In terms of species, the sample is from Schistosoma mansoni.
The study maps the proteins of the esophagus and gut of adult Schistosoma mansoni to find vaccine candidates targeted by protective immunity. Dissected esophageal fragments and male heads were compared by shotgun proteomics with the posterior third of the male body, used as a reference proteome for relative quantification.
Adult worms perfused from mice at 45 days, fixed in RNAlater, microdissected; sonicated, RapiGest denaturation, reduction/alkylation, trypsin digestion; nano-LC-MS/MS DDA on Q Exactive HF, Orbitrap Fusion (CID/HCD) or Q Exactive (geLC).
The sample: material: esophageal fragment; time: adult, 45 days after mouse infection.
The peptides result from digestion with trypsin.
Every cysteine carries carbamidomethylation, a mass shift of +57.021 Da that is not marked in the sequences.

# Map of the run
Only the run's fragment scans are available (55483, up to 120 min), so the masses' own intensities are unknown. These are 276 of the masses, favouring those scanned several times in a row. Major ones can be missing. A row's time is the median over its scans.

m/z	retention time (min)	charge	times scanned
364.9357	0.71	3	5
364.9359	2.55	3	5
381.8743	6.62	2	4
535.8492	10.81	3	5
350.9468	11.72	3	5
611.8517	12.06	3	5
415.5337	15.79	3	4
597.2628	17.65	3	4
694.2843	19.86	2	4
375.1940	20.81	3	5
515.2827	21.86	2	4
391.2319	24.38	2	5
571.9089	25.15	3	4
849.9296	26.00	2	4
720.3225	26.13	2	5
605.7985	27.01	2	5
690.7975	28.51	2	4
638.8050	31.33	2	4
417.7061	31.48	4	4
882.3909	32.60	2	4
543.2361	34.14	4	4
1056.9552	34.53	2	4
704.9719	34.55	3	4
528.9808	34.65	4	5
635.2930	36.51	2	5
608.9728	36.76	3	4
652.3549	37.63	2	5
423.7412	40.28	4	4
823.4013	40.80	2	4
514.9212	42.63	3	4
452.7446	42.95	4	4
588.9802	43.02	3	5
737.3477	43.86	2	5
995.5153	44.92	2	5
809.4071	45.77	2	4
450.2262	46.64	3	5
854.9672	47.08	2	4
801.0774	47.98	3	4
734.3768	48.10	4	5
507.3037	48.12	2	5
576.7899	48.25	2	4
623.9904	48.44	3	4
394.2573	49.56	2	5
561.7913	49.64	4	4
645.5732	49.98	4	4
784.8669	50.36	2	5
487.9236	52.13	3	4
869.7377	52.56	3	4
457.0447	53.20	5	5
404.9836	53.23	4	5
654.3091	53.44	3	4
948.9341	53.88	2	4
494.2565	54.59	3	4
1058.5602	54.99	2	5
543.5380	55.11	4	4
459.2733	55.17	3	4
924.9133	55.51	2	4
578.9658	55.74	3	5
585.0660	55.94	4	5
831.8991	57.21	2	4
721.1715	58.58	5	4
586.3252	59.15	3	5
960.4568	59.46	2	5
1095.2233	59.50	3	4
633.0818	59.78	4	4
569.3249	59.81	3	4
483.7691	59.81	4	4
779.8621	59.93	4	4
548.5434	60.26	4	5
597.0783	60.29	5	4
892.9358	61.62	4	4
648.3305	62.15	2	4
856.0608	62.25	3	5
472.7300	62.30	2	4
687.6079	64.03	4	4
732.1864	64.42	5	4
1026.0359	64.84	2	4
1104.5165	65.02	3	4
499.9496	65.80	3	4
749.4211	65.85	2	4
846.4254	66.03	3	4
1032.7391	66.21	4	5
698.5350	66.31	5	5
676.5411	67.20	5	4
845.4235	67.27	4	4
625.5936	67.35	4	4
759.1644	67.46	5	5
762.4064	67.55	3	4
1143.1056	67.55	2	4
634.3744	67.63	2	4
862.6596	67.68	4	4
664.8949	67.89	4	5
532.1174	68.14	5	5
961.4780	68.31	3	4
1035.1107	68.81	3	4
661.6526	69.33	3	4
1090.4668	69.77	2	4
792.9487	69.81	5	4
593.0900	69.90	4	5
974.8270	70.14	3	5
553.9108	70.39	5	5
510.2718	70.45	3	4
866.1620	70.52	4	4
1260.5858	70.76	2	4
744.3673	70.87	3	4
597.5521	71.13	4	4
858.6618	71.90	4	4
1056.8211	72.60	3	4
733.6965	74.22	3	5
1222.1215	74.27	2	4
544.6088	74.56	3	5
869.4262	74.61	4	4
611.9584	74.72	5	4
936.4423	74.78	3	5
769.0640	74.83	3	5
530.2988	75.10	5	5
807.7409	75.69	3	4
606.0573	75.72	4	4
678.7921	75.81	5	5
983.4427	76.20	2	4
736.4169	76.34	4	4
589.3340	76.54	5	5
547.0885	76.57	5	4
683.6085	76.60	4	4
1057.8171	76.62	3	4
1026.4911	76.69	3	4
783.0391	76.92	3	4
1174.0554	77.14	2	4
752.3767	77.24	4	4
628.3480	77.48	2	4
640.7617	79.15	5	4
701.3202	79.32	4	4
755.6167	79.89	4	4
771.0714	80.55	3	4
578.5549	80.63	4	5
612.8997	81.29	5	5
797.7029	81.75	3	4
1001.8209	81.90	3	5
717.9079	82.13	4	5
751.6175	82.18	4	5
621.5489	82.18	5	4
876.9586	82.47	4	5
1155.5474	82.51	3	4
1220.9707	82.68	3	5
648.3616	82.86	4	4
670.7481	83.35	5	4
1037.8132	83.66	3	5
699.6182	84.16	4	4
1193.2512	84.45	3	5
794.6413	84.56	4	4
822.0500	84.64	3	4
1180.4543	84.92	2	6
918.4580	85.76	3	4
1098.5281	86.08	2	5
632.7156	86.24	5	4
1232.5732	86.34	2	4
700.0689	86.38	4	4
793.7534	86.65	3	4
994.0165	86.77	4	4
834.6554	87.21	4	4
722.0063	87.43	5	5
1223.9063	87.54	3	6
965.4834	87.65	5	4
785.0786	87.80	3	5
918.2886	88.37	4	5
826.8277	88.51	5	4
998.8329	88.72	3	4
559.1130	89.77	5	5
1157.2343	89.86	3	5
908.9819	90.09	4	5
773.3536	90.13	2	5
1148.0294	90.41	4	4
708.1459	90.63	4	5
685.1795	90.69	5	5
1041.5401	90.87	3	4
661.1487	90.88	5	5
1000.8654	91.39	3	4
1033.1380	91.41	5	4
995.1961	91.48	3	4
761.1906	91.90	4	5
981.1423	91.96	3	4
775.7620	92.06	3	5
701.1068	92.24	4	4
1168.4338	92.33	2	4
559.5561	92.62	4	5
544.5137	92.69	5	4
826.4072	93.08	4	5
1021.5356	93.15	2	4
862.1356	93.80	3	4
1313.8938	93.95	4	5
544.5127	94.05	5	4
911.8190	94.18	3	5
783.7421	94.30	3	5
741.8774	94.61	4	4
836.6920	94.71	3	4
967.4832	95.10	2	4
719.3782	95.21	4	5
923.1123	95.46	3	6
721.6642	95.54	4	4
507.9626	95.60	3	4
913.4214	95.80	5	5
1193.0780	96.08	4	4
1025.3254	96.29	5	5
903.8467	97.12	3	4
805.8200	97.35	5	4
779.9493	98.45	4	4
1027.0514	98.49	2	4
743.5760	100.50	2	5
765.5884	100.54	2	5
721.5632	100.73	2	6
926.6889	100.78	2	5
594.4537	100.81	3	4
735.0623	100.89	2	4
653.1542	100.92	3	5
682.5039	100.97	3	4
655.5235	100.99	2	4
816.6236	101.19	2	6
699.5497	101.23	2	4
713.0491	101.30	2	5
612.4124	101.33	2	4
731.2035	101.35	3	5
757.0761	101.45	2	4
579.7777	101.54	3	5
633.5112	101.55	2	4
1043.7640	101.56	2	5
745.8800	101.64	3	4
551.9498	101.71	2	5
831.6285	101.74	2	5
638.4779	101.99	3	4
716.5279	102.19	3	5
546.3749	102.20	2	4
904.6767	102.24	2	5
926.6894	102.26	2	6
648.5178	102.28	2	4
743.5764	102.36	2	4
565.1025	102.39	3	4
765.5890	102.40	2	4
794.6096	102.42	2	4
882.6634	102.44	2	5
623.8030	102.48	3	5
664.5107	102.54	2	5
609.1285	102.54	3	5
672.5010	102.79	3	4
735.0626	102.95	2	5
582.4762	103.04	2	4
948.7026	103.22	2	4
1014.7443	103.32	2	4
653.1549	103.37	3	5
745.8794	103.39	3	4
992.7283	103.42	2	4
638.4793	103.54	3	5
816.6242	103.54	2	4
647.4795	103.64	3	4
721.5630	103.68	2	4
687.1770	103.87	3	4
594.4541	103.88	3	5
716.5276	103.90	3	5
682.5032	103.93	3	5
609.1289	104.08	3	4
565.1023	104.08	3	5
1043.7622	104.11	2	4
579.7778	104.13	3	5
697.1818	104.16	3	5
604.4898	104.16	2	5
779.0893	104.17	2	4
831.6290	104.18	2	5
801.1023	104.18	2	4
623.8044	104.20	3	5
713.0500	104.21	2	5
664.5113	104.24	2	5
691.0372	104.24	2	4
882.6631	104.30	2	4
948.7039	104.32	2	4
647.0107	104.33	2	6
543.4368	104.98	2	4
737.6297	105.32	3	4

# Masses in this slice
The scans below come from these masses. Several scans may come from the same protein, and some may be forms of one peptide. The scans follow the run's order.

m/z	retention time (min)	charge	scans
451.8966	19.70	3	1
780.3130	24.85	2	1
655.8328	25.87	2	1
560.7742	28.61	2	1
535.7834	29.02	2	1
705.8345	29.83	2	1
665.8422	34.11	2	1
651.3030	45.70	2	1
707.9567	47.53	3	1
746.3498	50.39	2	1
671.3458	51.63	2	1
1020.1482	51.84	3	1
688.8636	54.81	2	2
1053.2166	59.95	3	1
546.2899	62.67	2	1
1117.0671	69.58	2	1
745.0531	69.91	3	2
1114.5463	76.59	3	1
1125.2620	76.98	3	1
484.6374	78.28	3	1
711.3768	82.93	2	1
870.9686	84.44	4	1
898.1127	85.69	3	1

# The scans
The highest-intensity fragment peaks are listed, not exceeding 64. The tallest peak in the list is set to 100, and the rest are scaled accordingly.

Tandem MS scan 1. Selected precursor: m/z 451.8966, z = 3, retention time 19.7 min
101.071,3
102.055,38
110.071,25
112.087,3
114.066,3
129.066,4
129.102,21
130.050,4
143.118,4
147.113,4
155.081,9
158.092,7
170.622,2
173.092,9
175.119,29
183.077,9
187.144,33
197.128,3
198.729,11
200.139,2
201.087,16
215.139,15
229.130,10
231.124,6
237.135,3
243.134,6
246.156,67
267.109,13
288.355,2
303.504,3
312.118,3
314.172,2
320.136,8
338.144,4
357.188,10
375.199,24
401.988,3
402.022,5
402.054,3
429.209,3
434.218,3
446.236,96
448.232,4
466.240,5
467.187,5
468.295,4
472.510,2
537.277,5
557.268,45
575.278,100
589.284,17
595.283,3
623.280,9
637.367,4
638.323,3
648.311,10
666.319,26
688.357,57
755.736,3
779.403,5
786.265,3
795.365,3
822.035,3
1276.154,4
Putative IDs:
1) AKHEAELEAEAR (prob. 0.98)
Source protein: Eukaryotic translation initiation factor 3 subunit A (G4V5Q4)
Explained peaks: 102.055 [imm E], 110.071 [imm H], 112.087 [imm R-NH3], 158.092 [y1-NH3], 173.092 [int. EA-CO], 175.119 [y1], 183.077 [int. EA-H2O], 200.139 [b2], 201.087 [int. EA], 215.139 [int. EL-CO], 229.130 [y2-NH3], 243.134 [int. EL], 246.156 [y2], 267.109 [int. HE], 314.172 [int. AEL], 320.136 [int. HEA-H2O], 338.144 [int. HEA], 357.188 [y3-H2O], 375.199 [y3], 429.209 [y4-NH3], 446.236 [y4], 448.232 [b4-H2O], 466.240 [b4], 467.187 [int. HEAE], 537.277 [b5], 557.268 [y5-H2O], 575.278 [y5], 638.323 [a6], 648.311 [b6-H2O], 666.319 [b6], 688.357 [y6], 779.403 [b7]

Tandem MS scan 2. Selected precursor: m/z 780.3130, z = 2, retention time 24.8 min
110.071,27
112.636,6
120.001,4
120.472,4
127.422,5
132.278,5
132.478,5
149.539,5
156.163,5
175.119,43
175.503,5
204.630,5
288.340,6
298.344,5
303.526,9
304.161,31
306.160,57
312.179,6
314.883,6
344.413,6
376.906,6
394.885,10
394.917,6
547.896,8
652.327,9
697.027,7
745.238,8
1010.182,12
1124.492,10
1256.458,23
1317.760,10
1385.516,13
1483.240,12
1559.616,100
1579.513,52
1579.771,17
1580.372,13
Putative IDs: unidentified

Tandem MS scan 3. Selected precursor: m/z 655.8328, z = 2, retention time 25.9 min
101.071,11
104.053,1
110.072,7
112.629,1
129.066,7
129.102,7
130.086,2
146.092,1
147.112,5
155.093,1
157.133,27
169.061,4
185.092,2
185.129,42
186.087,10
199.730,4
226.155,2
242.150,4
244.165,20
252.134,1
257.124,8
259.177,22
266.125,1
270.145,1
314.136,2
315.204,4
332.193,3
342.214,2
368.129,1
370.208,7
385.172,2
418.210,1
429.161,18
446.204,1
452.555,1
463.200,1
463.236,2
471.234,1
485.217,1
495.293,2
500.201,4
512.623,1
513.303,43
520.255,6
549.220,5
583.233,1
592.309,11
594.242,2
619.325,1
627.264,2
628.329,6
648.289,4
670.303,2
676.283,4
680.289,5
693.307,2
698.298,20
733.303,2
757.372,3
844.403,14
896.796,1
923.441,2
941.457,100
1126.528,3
Putative IDs:
1) LAGQPSEDPTAPK (prob. 0.99)
Source protein: Sulfhydryl oxidase (A0A5K4FC78)
Explained peaks: 101.071 [imm Q], 129.066 [int. AG], 129.102 [y1-H2O], 130.086 [y1-NH3], 147.112 [y1], 157.133 [a2], 185.092 [int. PS], 185.129 [b2], 186.087 [int. GQ], 226.155 [y2-H2O], 242.150 [b3], 244.165 [y2], 252.134 [int. PTA-H2O], 257.124 [int. AGQ], 270.145 [int. PTA], 314.136 [int. PSE], 315.204 [y3], 342.214 [a4], 370.208 [b4], 385.172 [int. DPTA], 429.161 [int. PSED], 471.234 [y9²⁺], 495.293 [y5-H2O], 513.303 [y5], 627.264 [int. PSEDPT], 628.329 [y6], 757.372 [y7], 844.403 [y8], 923.441 [y9-H2O], 941.457 [y9], 1126.528 [y11]

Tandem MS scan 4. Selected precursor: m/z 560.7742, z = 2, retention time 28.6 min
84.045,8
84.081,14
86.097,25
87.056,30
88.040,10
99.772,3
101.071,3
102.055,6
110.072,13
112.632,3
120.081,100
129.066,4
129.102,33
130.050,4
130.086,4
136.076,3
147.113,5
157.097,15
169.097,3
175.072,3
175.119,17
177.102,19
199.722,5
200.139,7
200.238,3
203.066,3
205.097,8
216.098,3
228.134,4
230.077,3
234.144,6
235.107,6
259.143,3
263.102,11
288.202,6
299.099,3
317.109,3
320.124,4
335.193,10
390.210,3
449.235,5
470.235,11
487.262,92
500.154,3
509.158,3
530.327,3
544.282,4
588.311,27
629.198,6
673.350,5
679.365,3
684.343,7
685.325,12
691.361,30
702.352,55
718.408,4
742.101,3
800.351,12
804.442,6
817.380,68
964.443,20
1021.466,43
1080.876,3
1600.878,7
Putative IDs:
1) VGFDNTPNTR (prob. 0.99)
Source protein: Eukaryotic translation initiation factor 3 subunit A (G4V5Q4)
Explained peaks: 87.056 [imm N], 88.040 [imm D], 120.081 [imm F], 129.102 [a2], 157.097 [b2], 175.119 [y1], 177.102 [int. GF-CO], 205.097 [int. GF], 216.098 [int. NT], 230.077 [int. DN], 235.107 [int. FD-CO], 259.143 [y2-NH3], 263.102 [int. FD], 320.124 [int. GFD], 390.210 [y3], 470.235 [y4-NH3], 487.262 [y4], 588.311 [y5], 684.343 [y6-H2O], 685.325 [y6-NH3], 702.352 [y6], 800.351 [y7-NH3], 817.380 [y7], 964.443 [y8], 1021.466 [y9]

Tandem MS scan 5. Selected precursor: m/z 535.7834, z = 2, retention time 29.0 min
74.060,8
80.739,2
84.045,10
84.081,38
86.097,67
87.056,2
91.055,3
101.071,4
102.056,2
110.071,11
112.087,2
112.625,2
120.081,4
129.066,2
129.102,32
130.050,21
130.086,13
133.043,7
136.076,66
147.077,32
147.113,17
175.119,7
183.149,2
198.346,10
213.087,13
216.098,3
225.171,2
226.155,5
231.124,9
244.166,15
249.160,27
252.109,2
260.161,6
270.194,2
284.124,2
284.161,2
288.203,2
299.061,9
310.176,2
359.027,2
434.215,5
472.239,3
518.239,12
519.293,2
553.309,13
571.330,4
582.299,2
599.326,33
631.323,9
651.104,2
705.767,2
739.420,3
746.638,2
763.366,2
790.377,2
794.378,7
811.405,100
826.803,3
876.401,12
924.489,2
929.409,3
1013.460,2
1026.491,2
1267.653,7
Putative IDs:
1) RAGLSNPDIQ (prob. 0.90)
Source protein: GST N-terminal domain-containing protein (A0A5K4F3L7)
Explained peaks: 84.045 [imm Q-NH3], 86.097 [imm L/I], 87.056 [imm N], 101.071 [imm Q], 112.087 [imm R-NH3], 129.066 [y1-H2O], 130.050 [y1-NH3], 147.077 [y1], 260.161 [y2], 472.239 [y4], 571.330 [a6], 582.299 [b6-NH3], 599.326 [b6], 794.378 [b8-NH3], 811.405 [b8], 924.489 [b9]
Likely interfering peptide: YIADKHNMLGGCPK, charge 3, m/z 535.26; its peaks: 147.113 [y1], 244.166 [y2], 518.239 [y5], 631.323 [y6], 876.401 [y8], 1013.460 [y9]

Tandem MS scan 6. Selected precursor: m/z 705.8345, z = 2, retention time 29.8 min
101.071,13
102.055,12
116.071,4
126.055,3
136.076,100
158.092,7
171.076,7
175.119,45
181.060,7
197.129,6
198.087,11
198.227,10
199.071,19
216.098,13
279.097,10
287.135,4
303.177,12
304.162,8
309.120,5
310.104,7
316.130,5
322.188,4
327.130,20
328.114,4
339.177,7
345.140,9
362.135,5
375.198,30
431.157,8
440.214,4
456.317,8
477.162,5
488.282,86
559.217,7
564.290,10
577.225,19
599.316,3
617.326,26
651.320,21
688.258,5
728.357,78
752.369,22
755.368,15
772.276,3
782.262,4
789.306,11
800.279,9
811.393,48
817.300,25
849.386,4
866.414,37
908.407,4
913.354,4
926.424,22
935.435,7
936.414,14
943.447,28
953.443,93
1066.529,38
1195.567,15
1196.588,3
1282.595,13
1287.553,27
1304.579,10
Putative IDs:
1) QSEISNTSGNAFR (prob. 0.99)
Source protein: Eukaryotic translation initiation factor 3 subunit A (G4V5Q4)
Explained peaks: 101.071 [a1], 102.055 [imm E], 158.092 [y1-NH3], 175.119 [y1], 198.087 [b2-H2O], 199.071 [b2-NH3], 216.098 [b2], 322.188 [y2], 327.130 [b3-H2O], 328.114 [b3-NH3], 345.140 [b3], 440.214 [b4-H2O], 564.290 [y5], 651.320 [y6], 752.369 [y7], 849.386 [y8-NH3], 866.414 [y8], 935.435 [y9-H2O], 936.414 [y9-NH3], 953.443 [y9], 1066.529 [y10], 1195.567 [y11], 1282.595 [y12]

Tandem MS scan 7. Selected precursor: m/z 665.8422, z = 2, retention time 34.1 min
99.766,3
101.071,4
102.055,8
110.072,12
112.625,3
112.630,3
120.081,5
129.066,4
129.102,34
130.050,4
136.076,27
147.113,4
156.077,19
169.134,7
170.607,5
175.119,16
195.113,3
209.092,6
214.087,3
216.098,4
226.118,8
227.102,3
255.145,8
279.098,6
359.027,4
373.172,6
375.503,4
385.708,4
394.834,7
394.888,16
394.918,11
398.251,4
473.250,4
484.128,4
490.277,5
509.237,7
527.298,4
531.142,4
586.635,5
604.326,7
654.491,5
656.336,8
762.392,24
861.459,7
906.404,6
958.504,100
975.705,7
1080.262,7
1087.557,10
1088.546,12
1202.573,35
Putative IDs:
1) KDEPVSANPFAR (prob. 0.99)
Source protein: Eukaryotic translation initiation factor 3 subunit A (G4V5Q4)
Explained peaks: 102.055 [imm E], 120.081 [imm F], 175.119 [y1], 226.118 [b2-H2O], 227.102 [b2-NH3], 373.172 [b3], 473.250 [y4-NH3], 490.277 [y4], 604.326 [y5], 656.336 [b6], 762.392 [y7], 861.459 [y8], 958.504 [y9], 1087.557 [y10], 1202.573 [y11]

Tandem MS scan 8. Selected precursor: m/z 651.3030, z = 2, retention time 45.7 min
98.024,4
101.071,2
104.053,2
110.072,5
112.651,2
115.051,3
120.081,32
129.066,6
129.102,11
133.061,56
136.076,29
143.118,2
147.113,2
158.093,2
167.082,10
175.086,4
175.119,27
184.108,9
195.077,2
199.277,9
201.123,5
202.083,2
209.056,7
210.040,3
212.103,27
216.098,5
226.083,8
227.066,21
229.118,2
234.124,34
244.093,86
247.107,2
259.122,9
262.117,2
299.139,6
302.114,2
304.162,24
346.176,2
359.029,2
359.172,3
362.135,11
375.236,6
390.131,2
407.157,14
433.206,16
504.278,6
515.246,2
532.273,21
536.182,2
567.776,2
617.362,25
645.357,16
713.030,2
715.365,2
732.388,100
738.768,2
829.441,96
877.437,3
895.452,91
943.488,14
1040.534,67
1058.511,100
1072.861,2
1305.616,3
Putative IDs:
1) DQYYSIVEER (prob. 0.99)
Source protein: Eukaryotic translation initiation factor 3 subunit A (G4V5Q4)
Explained peaks: 101.071 [imm Q], 136.076 [imm Y], 158.093 [y1-NH3], 175.119 [y1], 201.123 [int. SI], 216.098 [a2], 226.083 [b2-H2O], 227.066 [b2-NH3], 229.118 [int. VE], 244.093 [b2], 304.162 [y2], 390.131 [b3-NH3], 407.157 [b3], 433.206 [y3], 515.246 [y4-NH3], 532.273 [y4], 645.357 [y5], 715.365 [y6-NH3], 732.388 [y6], 877.437 [y7-H2O], 895.452 [y7], 1058.511 [y8]

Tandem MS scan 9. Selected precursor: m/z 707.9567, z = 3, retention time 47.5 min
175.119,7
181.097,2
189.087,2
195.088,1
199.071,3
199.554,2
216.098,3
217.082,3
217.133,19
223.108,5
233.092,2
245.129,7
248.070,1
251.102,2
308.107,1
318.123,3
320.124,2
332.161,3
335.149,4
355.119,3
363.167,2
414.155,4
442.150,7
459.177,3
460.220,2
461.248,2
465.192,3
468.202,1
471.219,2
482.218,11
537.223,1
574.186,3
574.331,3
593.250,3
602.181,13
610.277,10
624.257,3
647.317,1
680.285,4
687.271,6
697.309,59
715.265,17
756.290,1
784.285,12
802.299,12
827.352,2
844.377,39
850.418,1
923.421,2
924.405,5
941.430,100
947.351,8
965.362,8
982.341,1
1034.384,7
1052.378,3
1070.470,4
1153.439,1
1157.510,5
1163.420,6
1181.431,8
Putative IDs:
1) SCGHCISYSEPFSQFCR (prob. 0.99)
Source protein: Sulfhydryl oxidase (A0A5K4FC78)
Explained peaks: 175.119 [y1], 189.087 [int. SE-CO], 195.088 [int. GH], 199.071 [int. SE-H2O], 216.098 [int. SQ], 217.082 [int. SE], 217.133 [int. PF-CO], 223.108 [int. SY-CO], 233.092 [int. SY-H2O], 245.129 [int. PF], 248.070 [b2], 251.102 [int. SY], 308.107 [int. FC], 318.123 [y2-NH3], 332.161 [int. PFS], 335.149 [y2], 355.119 [int. CGH], 363.167 [int. FSQ], 414.155 [a4], 442.150 [b4], 460.220 [int. PFSQ], 465.192 [y3-NH3], 468.202 [int. GHCI], 471.219 [y7²⁺], 482.218 [y3], 574.186 [a5], 593.250 [y4-NH3], 602.181 [b5], 610.277 [y4], 680.285 [y5-NH3], 687.271 [a6], 697.309 [y5], 715.265 [b6], 784.285 [b7-H2O], 802.299 [b7], 827.352 [y6-NH3], 844.377 [y6], 923.421 [y7-H2O], 924.405 [y7-NH3], 941.430 [y7], 947.351 [b8-H2O], 965.362 [b8], 1034.384 [b9-H2O], 1070.470 [y8], 1153.439 [a10], 1157.510 [y9], 1163.420 [b10-H2O], 1181.431 [b10]

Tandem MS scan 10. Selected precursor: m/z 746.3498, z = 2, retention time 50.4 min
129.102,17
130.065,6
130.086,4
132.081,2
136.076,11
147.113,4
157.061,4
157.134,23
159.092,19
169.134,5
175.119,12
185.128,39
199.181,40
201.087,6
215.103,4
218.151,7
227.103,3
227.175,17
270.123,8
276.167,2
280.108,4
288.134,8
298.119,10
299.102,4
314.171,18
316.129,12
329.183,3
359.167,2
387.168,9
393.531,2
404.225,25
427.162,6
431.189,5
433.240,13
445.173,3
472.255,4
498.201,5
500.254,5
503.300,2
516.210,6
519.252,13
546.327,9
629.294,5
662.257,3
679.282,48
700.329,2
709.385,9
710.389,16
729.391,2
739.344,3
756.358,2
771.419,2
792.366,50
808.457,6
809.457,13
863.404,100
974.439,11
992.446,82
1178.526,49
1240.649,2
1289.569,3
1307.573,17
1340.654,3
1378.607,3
Putative IDs:
1) LAEWEALCDQTR (prob. 0.99)
Source protein: Eukaryotic translation initiation factor 3 subunit A (G4V5Q4)
Explained peaks: 157.134 [a2], 159.092 [imm W], 175.119 [y1], 185.128 [b2], 201.087 [int. AE], 276.167 [y2], 288.134 [int. EW-CO], 298.119 [int. EW-H2O], 314.171 [b3], 316.129 [int. EW], 387.168 [int. AEW], 404.225 [y3], 427.162 [int. EWE-H2O], 445.173 [int. EWE], 472.255 [a4], 500.254 [b4], 516.210 [int. AEWE], 519.252 [y4], 629.294 [b5], 662.257 [y5-NH3], 679.282 [y5], 700.329 [b6], 792.366 [y6], 863.404 [y7], 974.439 [y8-H2O], 992.446 [y8], 1178.526 [y9], 1289.569 [y10-H2O], 1307.573 [y10], 1378.607 [y11]

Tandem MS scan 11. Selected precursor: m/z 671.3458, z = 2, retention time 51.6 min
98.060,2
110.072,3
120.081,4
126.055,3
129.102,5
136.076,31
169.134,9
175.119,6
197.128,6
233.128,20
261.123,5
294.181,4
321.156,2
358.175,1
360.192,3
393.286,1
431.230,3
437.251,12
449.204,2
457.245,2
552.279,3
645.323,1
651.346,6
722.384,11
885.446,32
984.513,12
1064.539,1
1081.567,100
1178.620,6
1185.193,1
Putative IDs:
1) YPPVYAVDVYR (prob. 0.99)
Source protein: Sulfhydryl oxidase (A0A5K4FC78)
Explained peaks: 136.076 [imm Y], 169.134 [int. PV-CO], 175.119 [y1], 197.128 [int. PV], 233.128 [a2], 261.123 [b2], 294.181 [int. PPV], 321.156 [y2-NH3], 358.175 [b3], 360.192 [int. PVY], 431.230 [int. PVYA], 437.251 [y3], 449.204 [int. YAVD], 457.245 [b4], 552.279 [y4], 645.323 [int. PVYAVD], 651.346 [y5], 722.384 [y6], 885.446 [y7], 984.513 [y8], 1064.539 [y9-NH3], 1081.567 [y9], 1178.620 [y10]

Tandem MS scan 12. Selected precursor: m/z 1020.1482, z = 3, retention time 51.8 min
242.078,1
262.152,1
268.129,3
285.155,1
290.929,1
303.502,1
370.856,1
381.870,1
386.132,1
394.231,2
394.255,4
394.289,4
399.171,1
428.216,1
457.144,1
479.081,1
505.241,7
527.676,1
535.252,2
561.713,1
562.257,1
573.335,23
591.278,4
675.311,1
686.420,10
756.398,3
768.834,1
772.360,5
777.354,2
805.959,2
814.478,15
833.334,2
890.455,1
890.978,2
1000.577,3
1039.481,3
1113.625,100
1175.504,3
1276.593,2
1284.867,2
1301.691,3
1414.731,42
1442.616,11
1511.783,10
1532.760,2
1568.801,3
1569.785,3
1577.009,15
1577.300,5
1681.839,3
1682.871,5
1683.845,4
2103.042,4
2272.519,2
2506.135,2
Putative IDs: none found

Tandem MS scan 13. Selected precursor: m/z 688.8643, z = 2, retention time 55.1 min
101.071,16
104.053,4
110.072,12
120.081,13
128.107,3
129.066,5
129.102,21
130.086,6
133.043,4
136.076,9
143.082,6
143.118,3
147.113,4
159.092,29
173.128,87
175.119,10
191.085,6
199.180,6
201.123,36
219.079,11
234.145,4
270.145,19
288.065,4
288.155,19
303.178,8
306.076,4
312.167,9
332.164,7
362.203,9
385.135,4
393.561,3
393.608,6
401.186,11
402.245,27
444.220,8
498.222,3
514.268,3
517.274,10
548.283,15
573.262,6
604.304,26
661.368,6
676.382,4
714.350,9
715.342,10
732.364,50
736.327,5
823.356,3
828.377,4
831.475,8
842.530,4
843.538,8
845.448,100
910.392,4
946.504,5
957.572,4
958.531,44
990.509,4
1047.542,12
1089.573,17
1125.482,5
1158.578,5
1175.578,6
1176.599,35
Putative IDs:
1) SLSMLLQSDVGAR (prob. 0.99)
Source protein: Sulfhydryl oxidase (A0A5K4FC78)
Explained peaks: 101.071 [imm Q], 104.053 [imm M], 129.066 [int. GA], 173.128 [a2], 175.119 [y1], 191.085 [int. SM-CO], 201.123 [b2], 219.079 [int. SM], 270.145 [b3-H2O], 288.155 [b3], 303.178 [y3], 332.164 [int. LSM], 401.186 [b4-H2O], 402.245 [y4], 514.268 [b5-H2O], 517.274 [y5], 604.304 [y6], 714.350 [y7-H2O], 715.342 [y7-NH3], 732.364 [y7], 845.448 [y8], 958.531 [y9], 1089.573 [y10], 1176.599 [y11]
Likely interfering peptide: SIQTDGLLWGASK, charge 2, m/z 688.36; its peaks: 147.113 [y1], 234.145 [y2], 362.203 [y4], 548.283 [y5], 661.368 [y6], 831.475 [y8], 946.504 [y9], 1047.542 [y10]

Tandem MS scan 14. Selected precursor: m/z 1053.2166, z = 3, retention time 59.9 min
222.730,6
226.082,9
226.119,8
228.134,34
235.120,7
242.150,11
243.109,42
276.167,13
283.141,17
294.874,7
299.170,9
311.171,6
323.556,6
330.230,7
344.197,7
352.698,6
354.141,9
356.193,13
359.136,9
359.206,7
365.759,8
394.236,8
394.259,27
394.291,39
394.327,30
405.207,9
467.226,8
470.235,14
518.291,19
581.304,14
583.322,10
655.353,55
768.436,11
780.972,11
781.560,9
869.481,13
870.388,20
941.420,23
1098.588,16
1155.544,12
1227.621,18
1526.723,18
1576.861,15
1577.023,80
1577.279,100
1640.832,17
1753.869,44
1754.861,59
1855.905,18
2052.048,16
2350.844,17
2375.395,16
Putative IDs:
1) VQNQLQPNALNAINLNNAETQTLHLETR (prob. 0.90)
Source protein: Eukaryotic translation initiation factor 3 subunit A (G4V5Q4)
Explained peaks: 228.134 [b2], 276.167 [y2], 283.141 [int. PNA], 299.170 [int. NAL], 356.193 [int. NQL], 405.207 [y3], 470.235 [b4], 518.291 [y4], 581.304 [int. PNALNA], 583.322 [b5], 655.353 [y5], 768.436 [y6], 869.481 [y7], 1098.588 [y9], 1227.621 [y10], 1753.869 [y15], 1754.861 [y15 iso1], 2052.048 [y18]

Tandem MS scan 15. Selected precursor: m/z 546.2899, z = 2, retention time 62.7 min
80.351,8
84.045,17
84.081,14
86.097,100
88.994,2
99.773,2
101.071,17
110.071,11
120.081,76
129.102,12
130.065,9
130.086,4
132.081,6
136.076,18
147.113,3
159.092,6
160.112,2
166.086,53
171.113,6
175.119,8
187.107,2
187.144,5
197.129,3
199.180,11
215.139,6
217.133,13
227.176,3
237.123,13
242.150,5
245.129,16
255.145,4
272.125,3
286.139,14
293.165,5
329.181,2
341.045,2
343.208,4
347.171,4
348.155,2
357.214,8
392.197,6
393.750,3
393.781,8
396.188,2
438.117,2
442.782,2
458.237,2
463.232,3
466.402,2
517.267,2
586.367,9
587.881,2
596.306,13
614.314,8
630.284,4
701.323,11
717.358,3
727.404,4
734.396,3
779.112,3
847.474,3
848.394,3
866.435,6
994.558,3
Putative IDs: no reliable match

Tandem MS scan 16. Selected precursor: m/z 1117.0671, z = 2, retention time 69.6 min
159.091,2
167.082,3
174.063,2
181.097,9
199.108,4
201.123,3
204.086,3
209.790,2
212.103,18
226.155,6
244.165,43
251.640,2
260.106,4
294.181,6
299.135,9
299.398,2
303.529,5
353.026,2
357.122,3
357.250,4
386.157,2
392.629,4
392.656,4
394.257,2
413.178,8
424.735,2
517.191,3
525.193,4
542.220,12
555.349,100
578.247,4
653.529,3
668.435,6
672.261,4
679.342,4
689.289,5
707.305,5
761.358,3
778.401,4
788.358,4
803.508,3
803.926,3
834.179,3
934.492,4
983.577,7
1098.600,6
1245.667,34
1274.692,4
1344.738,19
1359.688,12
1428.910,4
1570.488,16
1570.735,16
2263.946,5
Putative IDs:
1) VTPNSNEFVFDESVIPTLPK (prob. 0.90)
Source protein: Sulfhydryl oxidase (A0A5K4FC78)
Explained peaks: 181.097 [int. TP-H2O], 199.108 [int. TP], 201.123 [b2], 212.103 [int. PN], 226.155 [y2-H2O], 244.165 [y2], 299.135 [int. PNS], 357.250 [y3], 413.178 [int. PNSN], 542.220 [int. PNSNE], 555.349 [y5], 668.435 [y6], 689.289 [int. PNSNEF], 983.577 [y9], 1098.600 [y10], 1245.667 [y11], 1344.738 [y12]

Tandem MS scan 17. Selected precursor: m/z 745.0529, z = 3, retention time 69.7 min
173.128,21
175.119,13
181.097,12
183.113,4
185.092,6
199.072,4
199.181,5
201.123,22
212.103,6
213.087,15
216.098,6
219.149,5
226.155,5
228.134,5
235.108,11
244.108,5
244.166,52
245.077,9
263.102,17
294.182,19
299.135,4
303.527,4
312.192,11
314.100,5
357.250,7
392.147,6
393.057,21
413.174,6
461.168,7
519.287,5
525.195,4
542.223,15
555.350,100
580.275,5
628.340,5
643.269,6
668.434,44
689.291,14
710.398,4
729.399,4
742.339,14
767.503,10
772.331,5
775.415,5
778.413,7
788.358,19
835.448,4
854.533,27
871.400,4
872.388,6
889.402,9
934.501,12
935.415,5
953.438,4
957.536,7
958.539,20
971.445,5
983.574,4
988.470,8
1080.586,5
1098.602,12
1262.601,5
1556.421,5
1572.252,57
Same neutral mass as scan 16, at another charge and at about the same time. The peaks in common include scan 16's b2, y2, y3, y5, y6, y9 and y10.
Putative IDs:
1) VTPNSNEFVFDESVIPTLPK (prob. 0.99)
Source protein: Sulfhydryl oxidase (A0A5K4FC78)
Explained peaks: 173.128 [a2], 183.113 [b2-H2O], 201.123 [b2], 212.103 [int. PN], 226.155 [y2-H2O], 235.108 [int. FD-CO], 244.166 [y2], 245.077 [int. DE], 263.102 [int. FD], 294.182 [int. IPT-H2O], 299.135 [int. PNS], 312.192 [int. IPT], 357.250 [y3], 392.147 [int. FDE], 542.223 [int. PNSNE], 555.350 [y5], 668.434 [y6], 689.291 [int. PNSNEF], 742.339 [b7], 767.503 [y7], 854.533 [y8], 871.400 [b8-H2O], 872.388 [b8-NH3], 889.402 [b8], 971.445 [b9-NH3], 983.574 [y9], 988.470 [b9], 1080.586 [y10-H2O], 1098.602 [y10]

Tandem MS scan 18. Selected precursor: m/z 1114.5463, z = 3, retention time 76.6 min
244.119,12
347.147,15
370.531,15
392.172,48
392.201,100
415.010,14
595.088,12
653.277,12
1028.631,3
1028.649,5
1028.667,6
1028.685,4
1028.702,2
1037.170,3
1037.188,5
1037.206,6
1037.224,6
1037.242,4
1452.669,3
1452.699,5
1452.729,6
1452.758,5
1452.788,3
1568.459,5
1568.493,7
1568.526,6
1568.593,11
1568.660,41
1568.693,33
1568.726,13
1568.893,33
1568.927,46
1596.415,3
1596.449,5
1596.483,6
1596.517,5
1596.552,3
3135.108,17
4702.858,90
Putative IDs: no reliable match

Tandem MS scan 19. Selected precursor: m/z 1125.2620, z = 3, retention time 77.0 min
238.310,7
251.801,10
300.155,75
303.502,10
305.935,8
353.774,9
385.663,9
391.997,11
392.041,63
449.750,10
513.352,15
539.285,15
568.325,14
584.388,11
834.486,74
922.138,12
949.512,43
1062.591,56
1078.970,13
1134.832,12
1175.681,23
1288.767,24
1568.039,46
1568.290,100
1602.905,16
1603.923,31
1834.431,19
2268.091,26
Putative IDs:
1) DLAVNDPIVVTGSDM(+15.99)EVNSLLILDYSAPLKR (prob. 0.90)
Source protein: Sulfhydryl oxidase (A0A5K4FC78)
Explained peaks: 300.155 [b3], 513.352 [y4], 584.388 [y5], 834.486 [y7], 949.512 [y8], 1062.591 [y9], 1175.681 [y10], 1288.767 [y11]

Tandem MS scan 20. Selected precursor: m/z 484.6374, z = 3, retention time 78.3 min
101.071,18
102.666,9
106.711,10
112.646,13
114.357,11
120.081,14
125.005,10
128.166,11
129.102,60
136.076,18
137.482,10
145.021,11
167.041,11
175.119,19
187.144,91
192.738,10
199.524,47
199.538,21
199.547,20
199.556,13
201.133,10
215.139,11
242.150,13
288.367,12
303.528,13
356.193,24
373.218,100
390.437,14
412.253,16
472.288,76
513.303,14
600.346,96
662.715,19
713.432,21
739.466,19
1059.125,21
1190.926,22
Putative IDs:
1) TLAGLLGLIQVPTR (prob. 0.90)
Source protein: Eukaryotic translation initiation factor 3 subunit A (G4V5Q4)
Explained peaks: 101.071 [imm Q], 175.119 [y1], 187.144 [a2], 215.139 [b2], 242.150 [int. IQ], 356.193 [y3-NH3], 373.218 [y3], 412.253 [int. GLIQ], 472.288 [y4], 600.346 [y5], 713.432 [y6], 739.466 [b8]

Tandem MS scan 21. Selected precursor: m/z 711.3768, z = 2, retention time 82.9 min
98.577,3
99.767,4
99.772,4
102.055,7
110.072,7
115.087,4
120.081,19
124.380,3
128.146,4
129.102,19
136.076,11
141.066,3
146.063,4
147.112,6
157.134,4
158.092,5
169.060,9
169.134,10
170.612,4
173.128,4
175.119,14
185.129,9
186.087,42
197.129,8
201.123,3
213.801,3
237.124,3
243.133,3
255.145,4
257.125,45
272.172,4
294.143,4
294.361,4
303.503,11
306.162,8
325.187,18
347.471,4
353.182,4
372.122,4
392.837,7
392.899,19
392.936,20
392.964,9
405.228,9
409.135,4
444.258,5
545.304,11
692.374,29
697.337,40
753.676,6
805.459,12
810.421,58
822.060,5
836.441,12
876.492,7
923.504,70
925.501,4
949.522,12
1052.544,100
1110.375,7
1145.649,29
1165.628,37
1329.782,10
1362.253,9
Putative IDs:
1) ANALEILYEVMR (prob. 0.99)
Source protein: Eukaryotic translation initiation factor 3 subunit A (G4V5Q4)
Explained peaks: 102.055 [imm E], 136.076 [imm Y], 157.134 [int. AL-CO], 158.092 [a2], 169.060 [b2-NH3], 175.119 [y1], 185.129 [int. AL], 186.087 [b2], 243.133 [int. LE], 257.125 [b3], 306.162 [y2], 353.182 [b4-NH3], 405.228 [y3], 697.337 [y5], 810.421 [y6], 923.504 [y7], 1052.544 [y8], 1165.628 [y9]
Likely interfering peptide: IFNHPNILPVLAIFTATPR, charge 3, m/z 712.08; its peaks: 272.172 [y2], 444.258 [y4], 545.304 [y5], 692.374 [y6], 805.459 [y7], 836.441 [b7], 876.492 [y8], 949.522 [b8], 1145.649 [b10]

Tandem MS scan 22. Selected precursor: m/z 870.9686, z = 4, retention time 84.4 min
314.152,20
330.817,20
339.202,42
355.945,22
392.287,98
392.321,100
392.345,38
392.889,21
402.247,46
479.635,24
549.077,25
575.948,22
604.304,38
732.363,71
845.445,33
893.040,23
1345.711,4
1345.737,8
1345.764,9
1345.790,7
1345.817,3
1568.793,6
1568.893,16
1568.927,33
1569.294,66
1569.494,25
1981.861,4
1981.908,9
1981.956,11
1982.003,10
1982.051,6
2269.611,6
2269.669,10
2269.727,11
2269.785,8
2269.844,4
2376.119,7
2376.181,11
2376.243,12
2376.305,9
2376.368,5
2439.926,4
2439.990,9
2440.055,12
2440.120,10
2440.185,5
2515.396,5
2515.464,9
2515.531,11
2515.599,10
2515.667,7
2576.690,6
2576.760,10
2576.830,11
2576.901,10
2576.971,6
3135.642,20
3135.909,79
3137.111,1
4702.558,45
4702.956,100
Against scan 13, the neutral mass is about 2104.13 Da heavier. Shared peaks include that scan's y4, y6, y7 and y8.
Putative IDs:
1) TTPIQIKYPPVYAVDVYRSLSMLLQSDVGAR (prob. 0.60)
2) none of these (prob. 0.40)
Source protein: Sulfhydryl oxidase (A0A5K4FC78), if the peptide is right
Explained peaks: 402.247 [y4], 604.304 [y6], 732.363 [y7], 845.445 [y8]

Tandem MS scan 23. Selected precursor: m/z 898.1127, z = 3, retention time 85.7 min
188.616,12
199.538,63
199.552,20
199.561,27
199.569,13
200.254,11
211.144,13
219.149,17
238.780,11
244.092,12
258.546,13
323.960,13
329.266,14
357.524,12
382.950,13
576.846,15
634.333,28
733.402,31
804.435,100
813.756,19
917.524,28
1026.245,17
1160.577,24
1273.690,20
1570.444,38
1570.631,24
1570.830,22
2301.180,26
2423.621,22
Putative IDs:
1) FVPIASEEDMNSVLNEIAVMNTLR (prob. 0.60)
2) none of these (prob. 0.40)
Source protein: Serine/threonine kinase (A0A3Q0KKC3), if the peptide is right
Explained peaks: 219.149 [a2], 634.333 [y5], 733.402 [y6], 804.435 [y7], 917.524 [y8], 1273.690 [y11]

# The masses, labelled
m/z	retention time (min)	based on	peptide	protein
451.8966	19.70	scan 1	AKHEAELEAEAR	Eukaryotic translation initiation factor 3 subunit A (G4V5Q4)
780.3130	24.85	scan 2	unknown	-
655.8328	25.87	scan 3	LAGQPSEDPTAPK	Sulfhydryl oxidase (A0A5K4FC78)
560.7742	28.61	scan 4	VGFDNTPNTR	Eukaryotic translation initiation factor 3 subunit A (G4V5Q4)
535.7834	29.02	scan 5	RAGLSNPDIQ	GST N-terminal domain-containing protein (A0A5K4F3L7)
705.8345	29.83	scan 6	QSEISNTSGNAFR	Eukaryotic translation initiation factor 3 subunit A (G4V5Q4)
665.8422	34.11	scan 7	KDEPVSANPFAR	Eukaryotic translation initiation factor 3 subunit A (G4V5Q4)
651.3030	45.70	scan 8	DQYYSIVEER	Eukaryotic translation initiation factor 3 subunit A (G4V5Q4)
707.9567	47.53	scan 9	SCGHCISYSEPFSQFCR	Sulfhydryl oxidase (A0A5K4FC78)
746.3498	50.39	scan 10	LAEWEALCDQTR	Eukaryotic translation initiation factor 3 subunit A (G4V5Q4)
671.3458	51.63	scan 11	YPPVYAVDVYR	Sulfhydryl oxidase (A0A5K4FC78)
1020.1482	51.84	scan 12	unknown	-
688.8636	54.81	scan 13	SLSMLLQSDVGAR	Sulfhydryl oxidase (A0A5K4FC78)
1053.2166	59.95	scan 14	VQNQLQPNALNAINLNNAETQTLHLETR	Eukaryotic translation initiation factor 3 subunit A (G4V5Q4)
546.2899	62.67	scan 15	unknown	-
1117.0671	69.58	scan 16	VTPNSNEFVFDESVIPTLPK	Sulfhydryl oxidase (A0A5K4FC78)
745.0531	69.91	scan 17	VTPNSNEFVFDESVIPTLPK	Sulfhydryl oxidase (A0A5K4FC78)
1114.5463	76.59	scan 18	unknown	-
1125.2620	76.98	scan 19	DLAVNDPIVVTGSDM(+15.99)EVNSLLILDYSAPLKR	Sulfhydryl oxidase (A0A5K4FC78)
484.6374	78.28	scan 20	TLAGLLGLIQVPTR	Eukaryotic translation initiation factor 3 subunit A (G4V5Q4)
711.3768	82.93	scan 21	ANALEILYEVMR	Eukaryotic translation initiation factor 3 subunit A (G4V5Q4)
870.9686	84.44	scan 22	TTPIQIKYPPVYAVDVYRSLSMLLQSDVGAR (uncertain)	Sulfhydryl oxidase (A0A5K4FC78), if the peptide is right
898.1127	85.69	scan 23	FVPIASEEDMNSVLNEIAVMNTLR (uncertain)	Serine/threonine kinase (A0A3Q0KKC3), if the peptide is right

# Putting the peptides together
- Scans 1, 4, 6, 7, 8, 10, 14, 20 and 21: 9 peptides of Eukaryotic translation initiation factor 3 subunit A (G4V5Q4). These scans cover residues 26-37, 209-236, 356-369, 589-598, 779-790, 799-810, 866-877, 880-892 and 914-923 of its 1047 residues.
- Scans 3, 9, 11, 13, 16, 17 and 19: 6 peptides of Sulfhydryl oxidase (A0A5K4FC78). These scans cover residues 57-73, 152-182, 247-270, 420-439 and 462-474 of its 590 residues. Scan 22 may belong here too.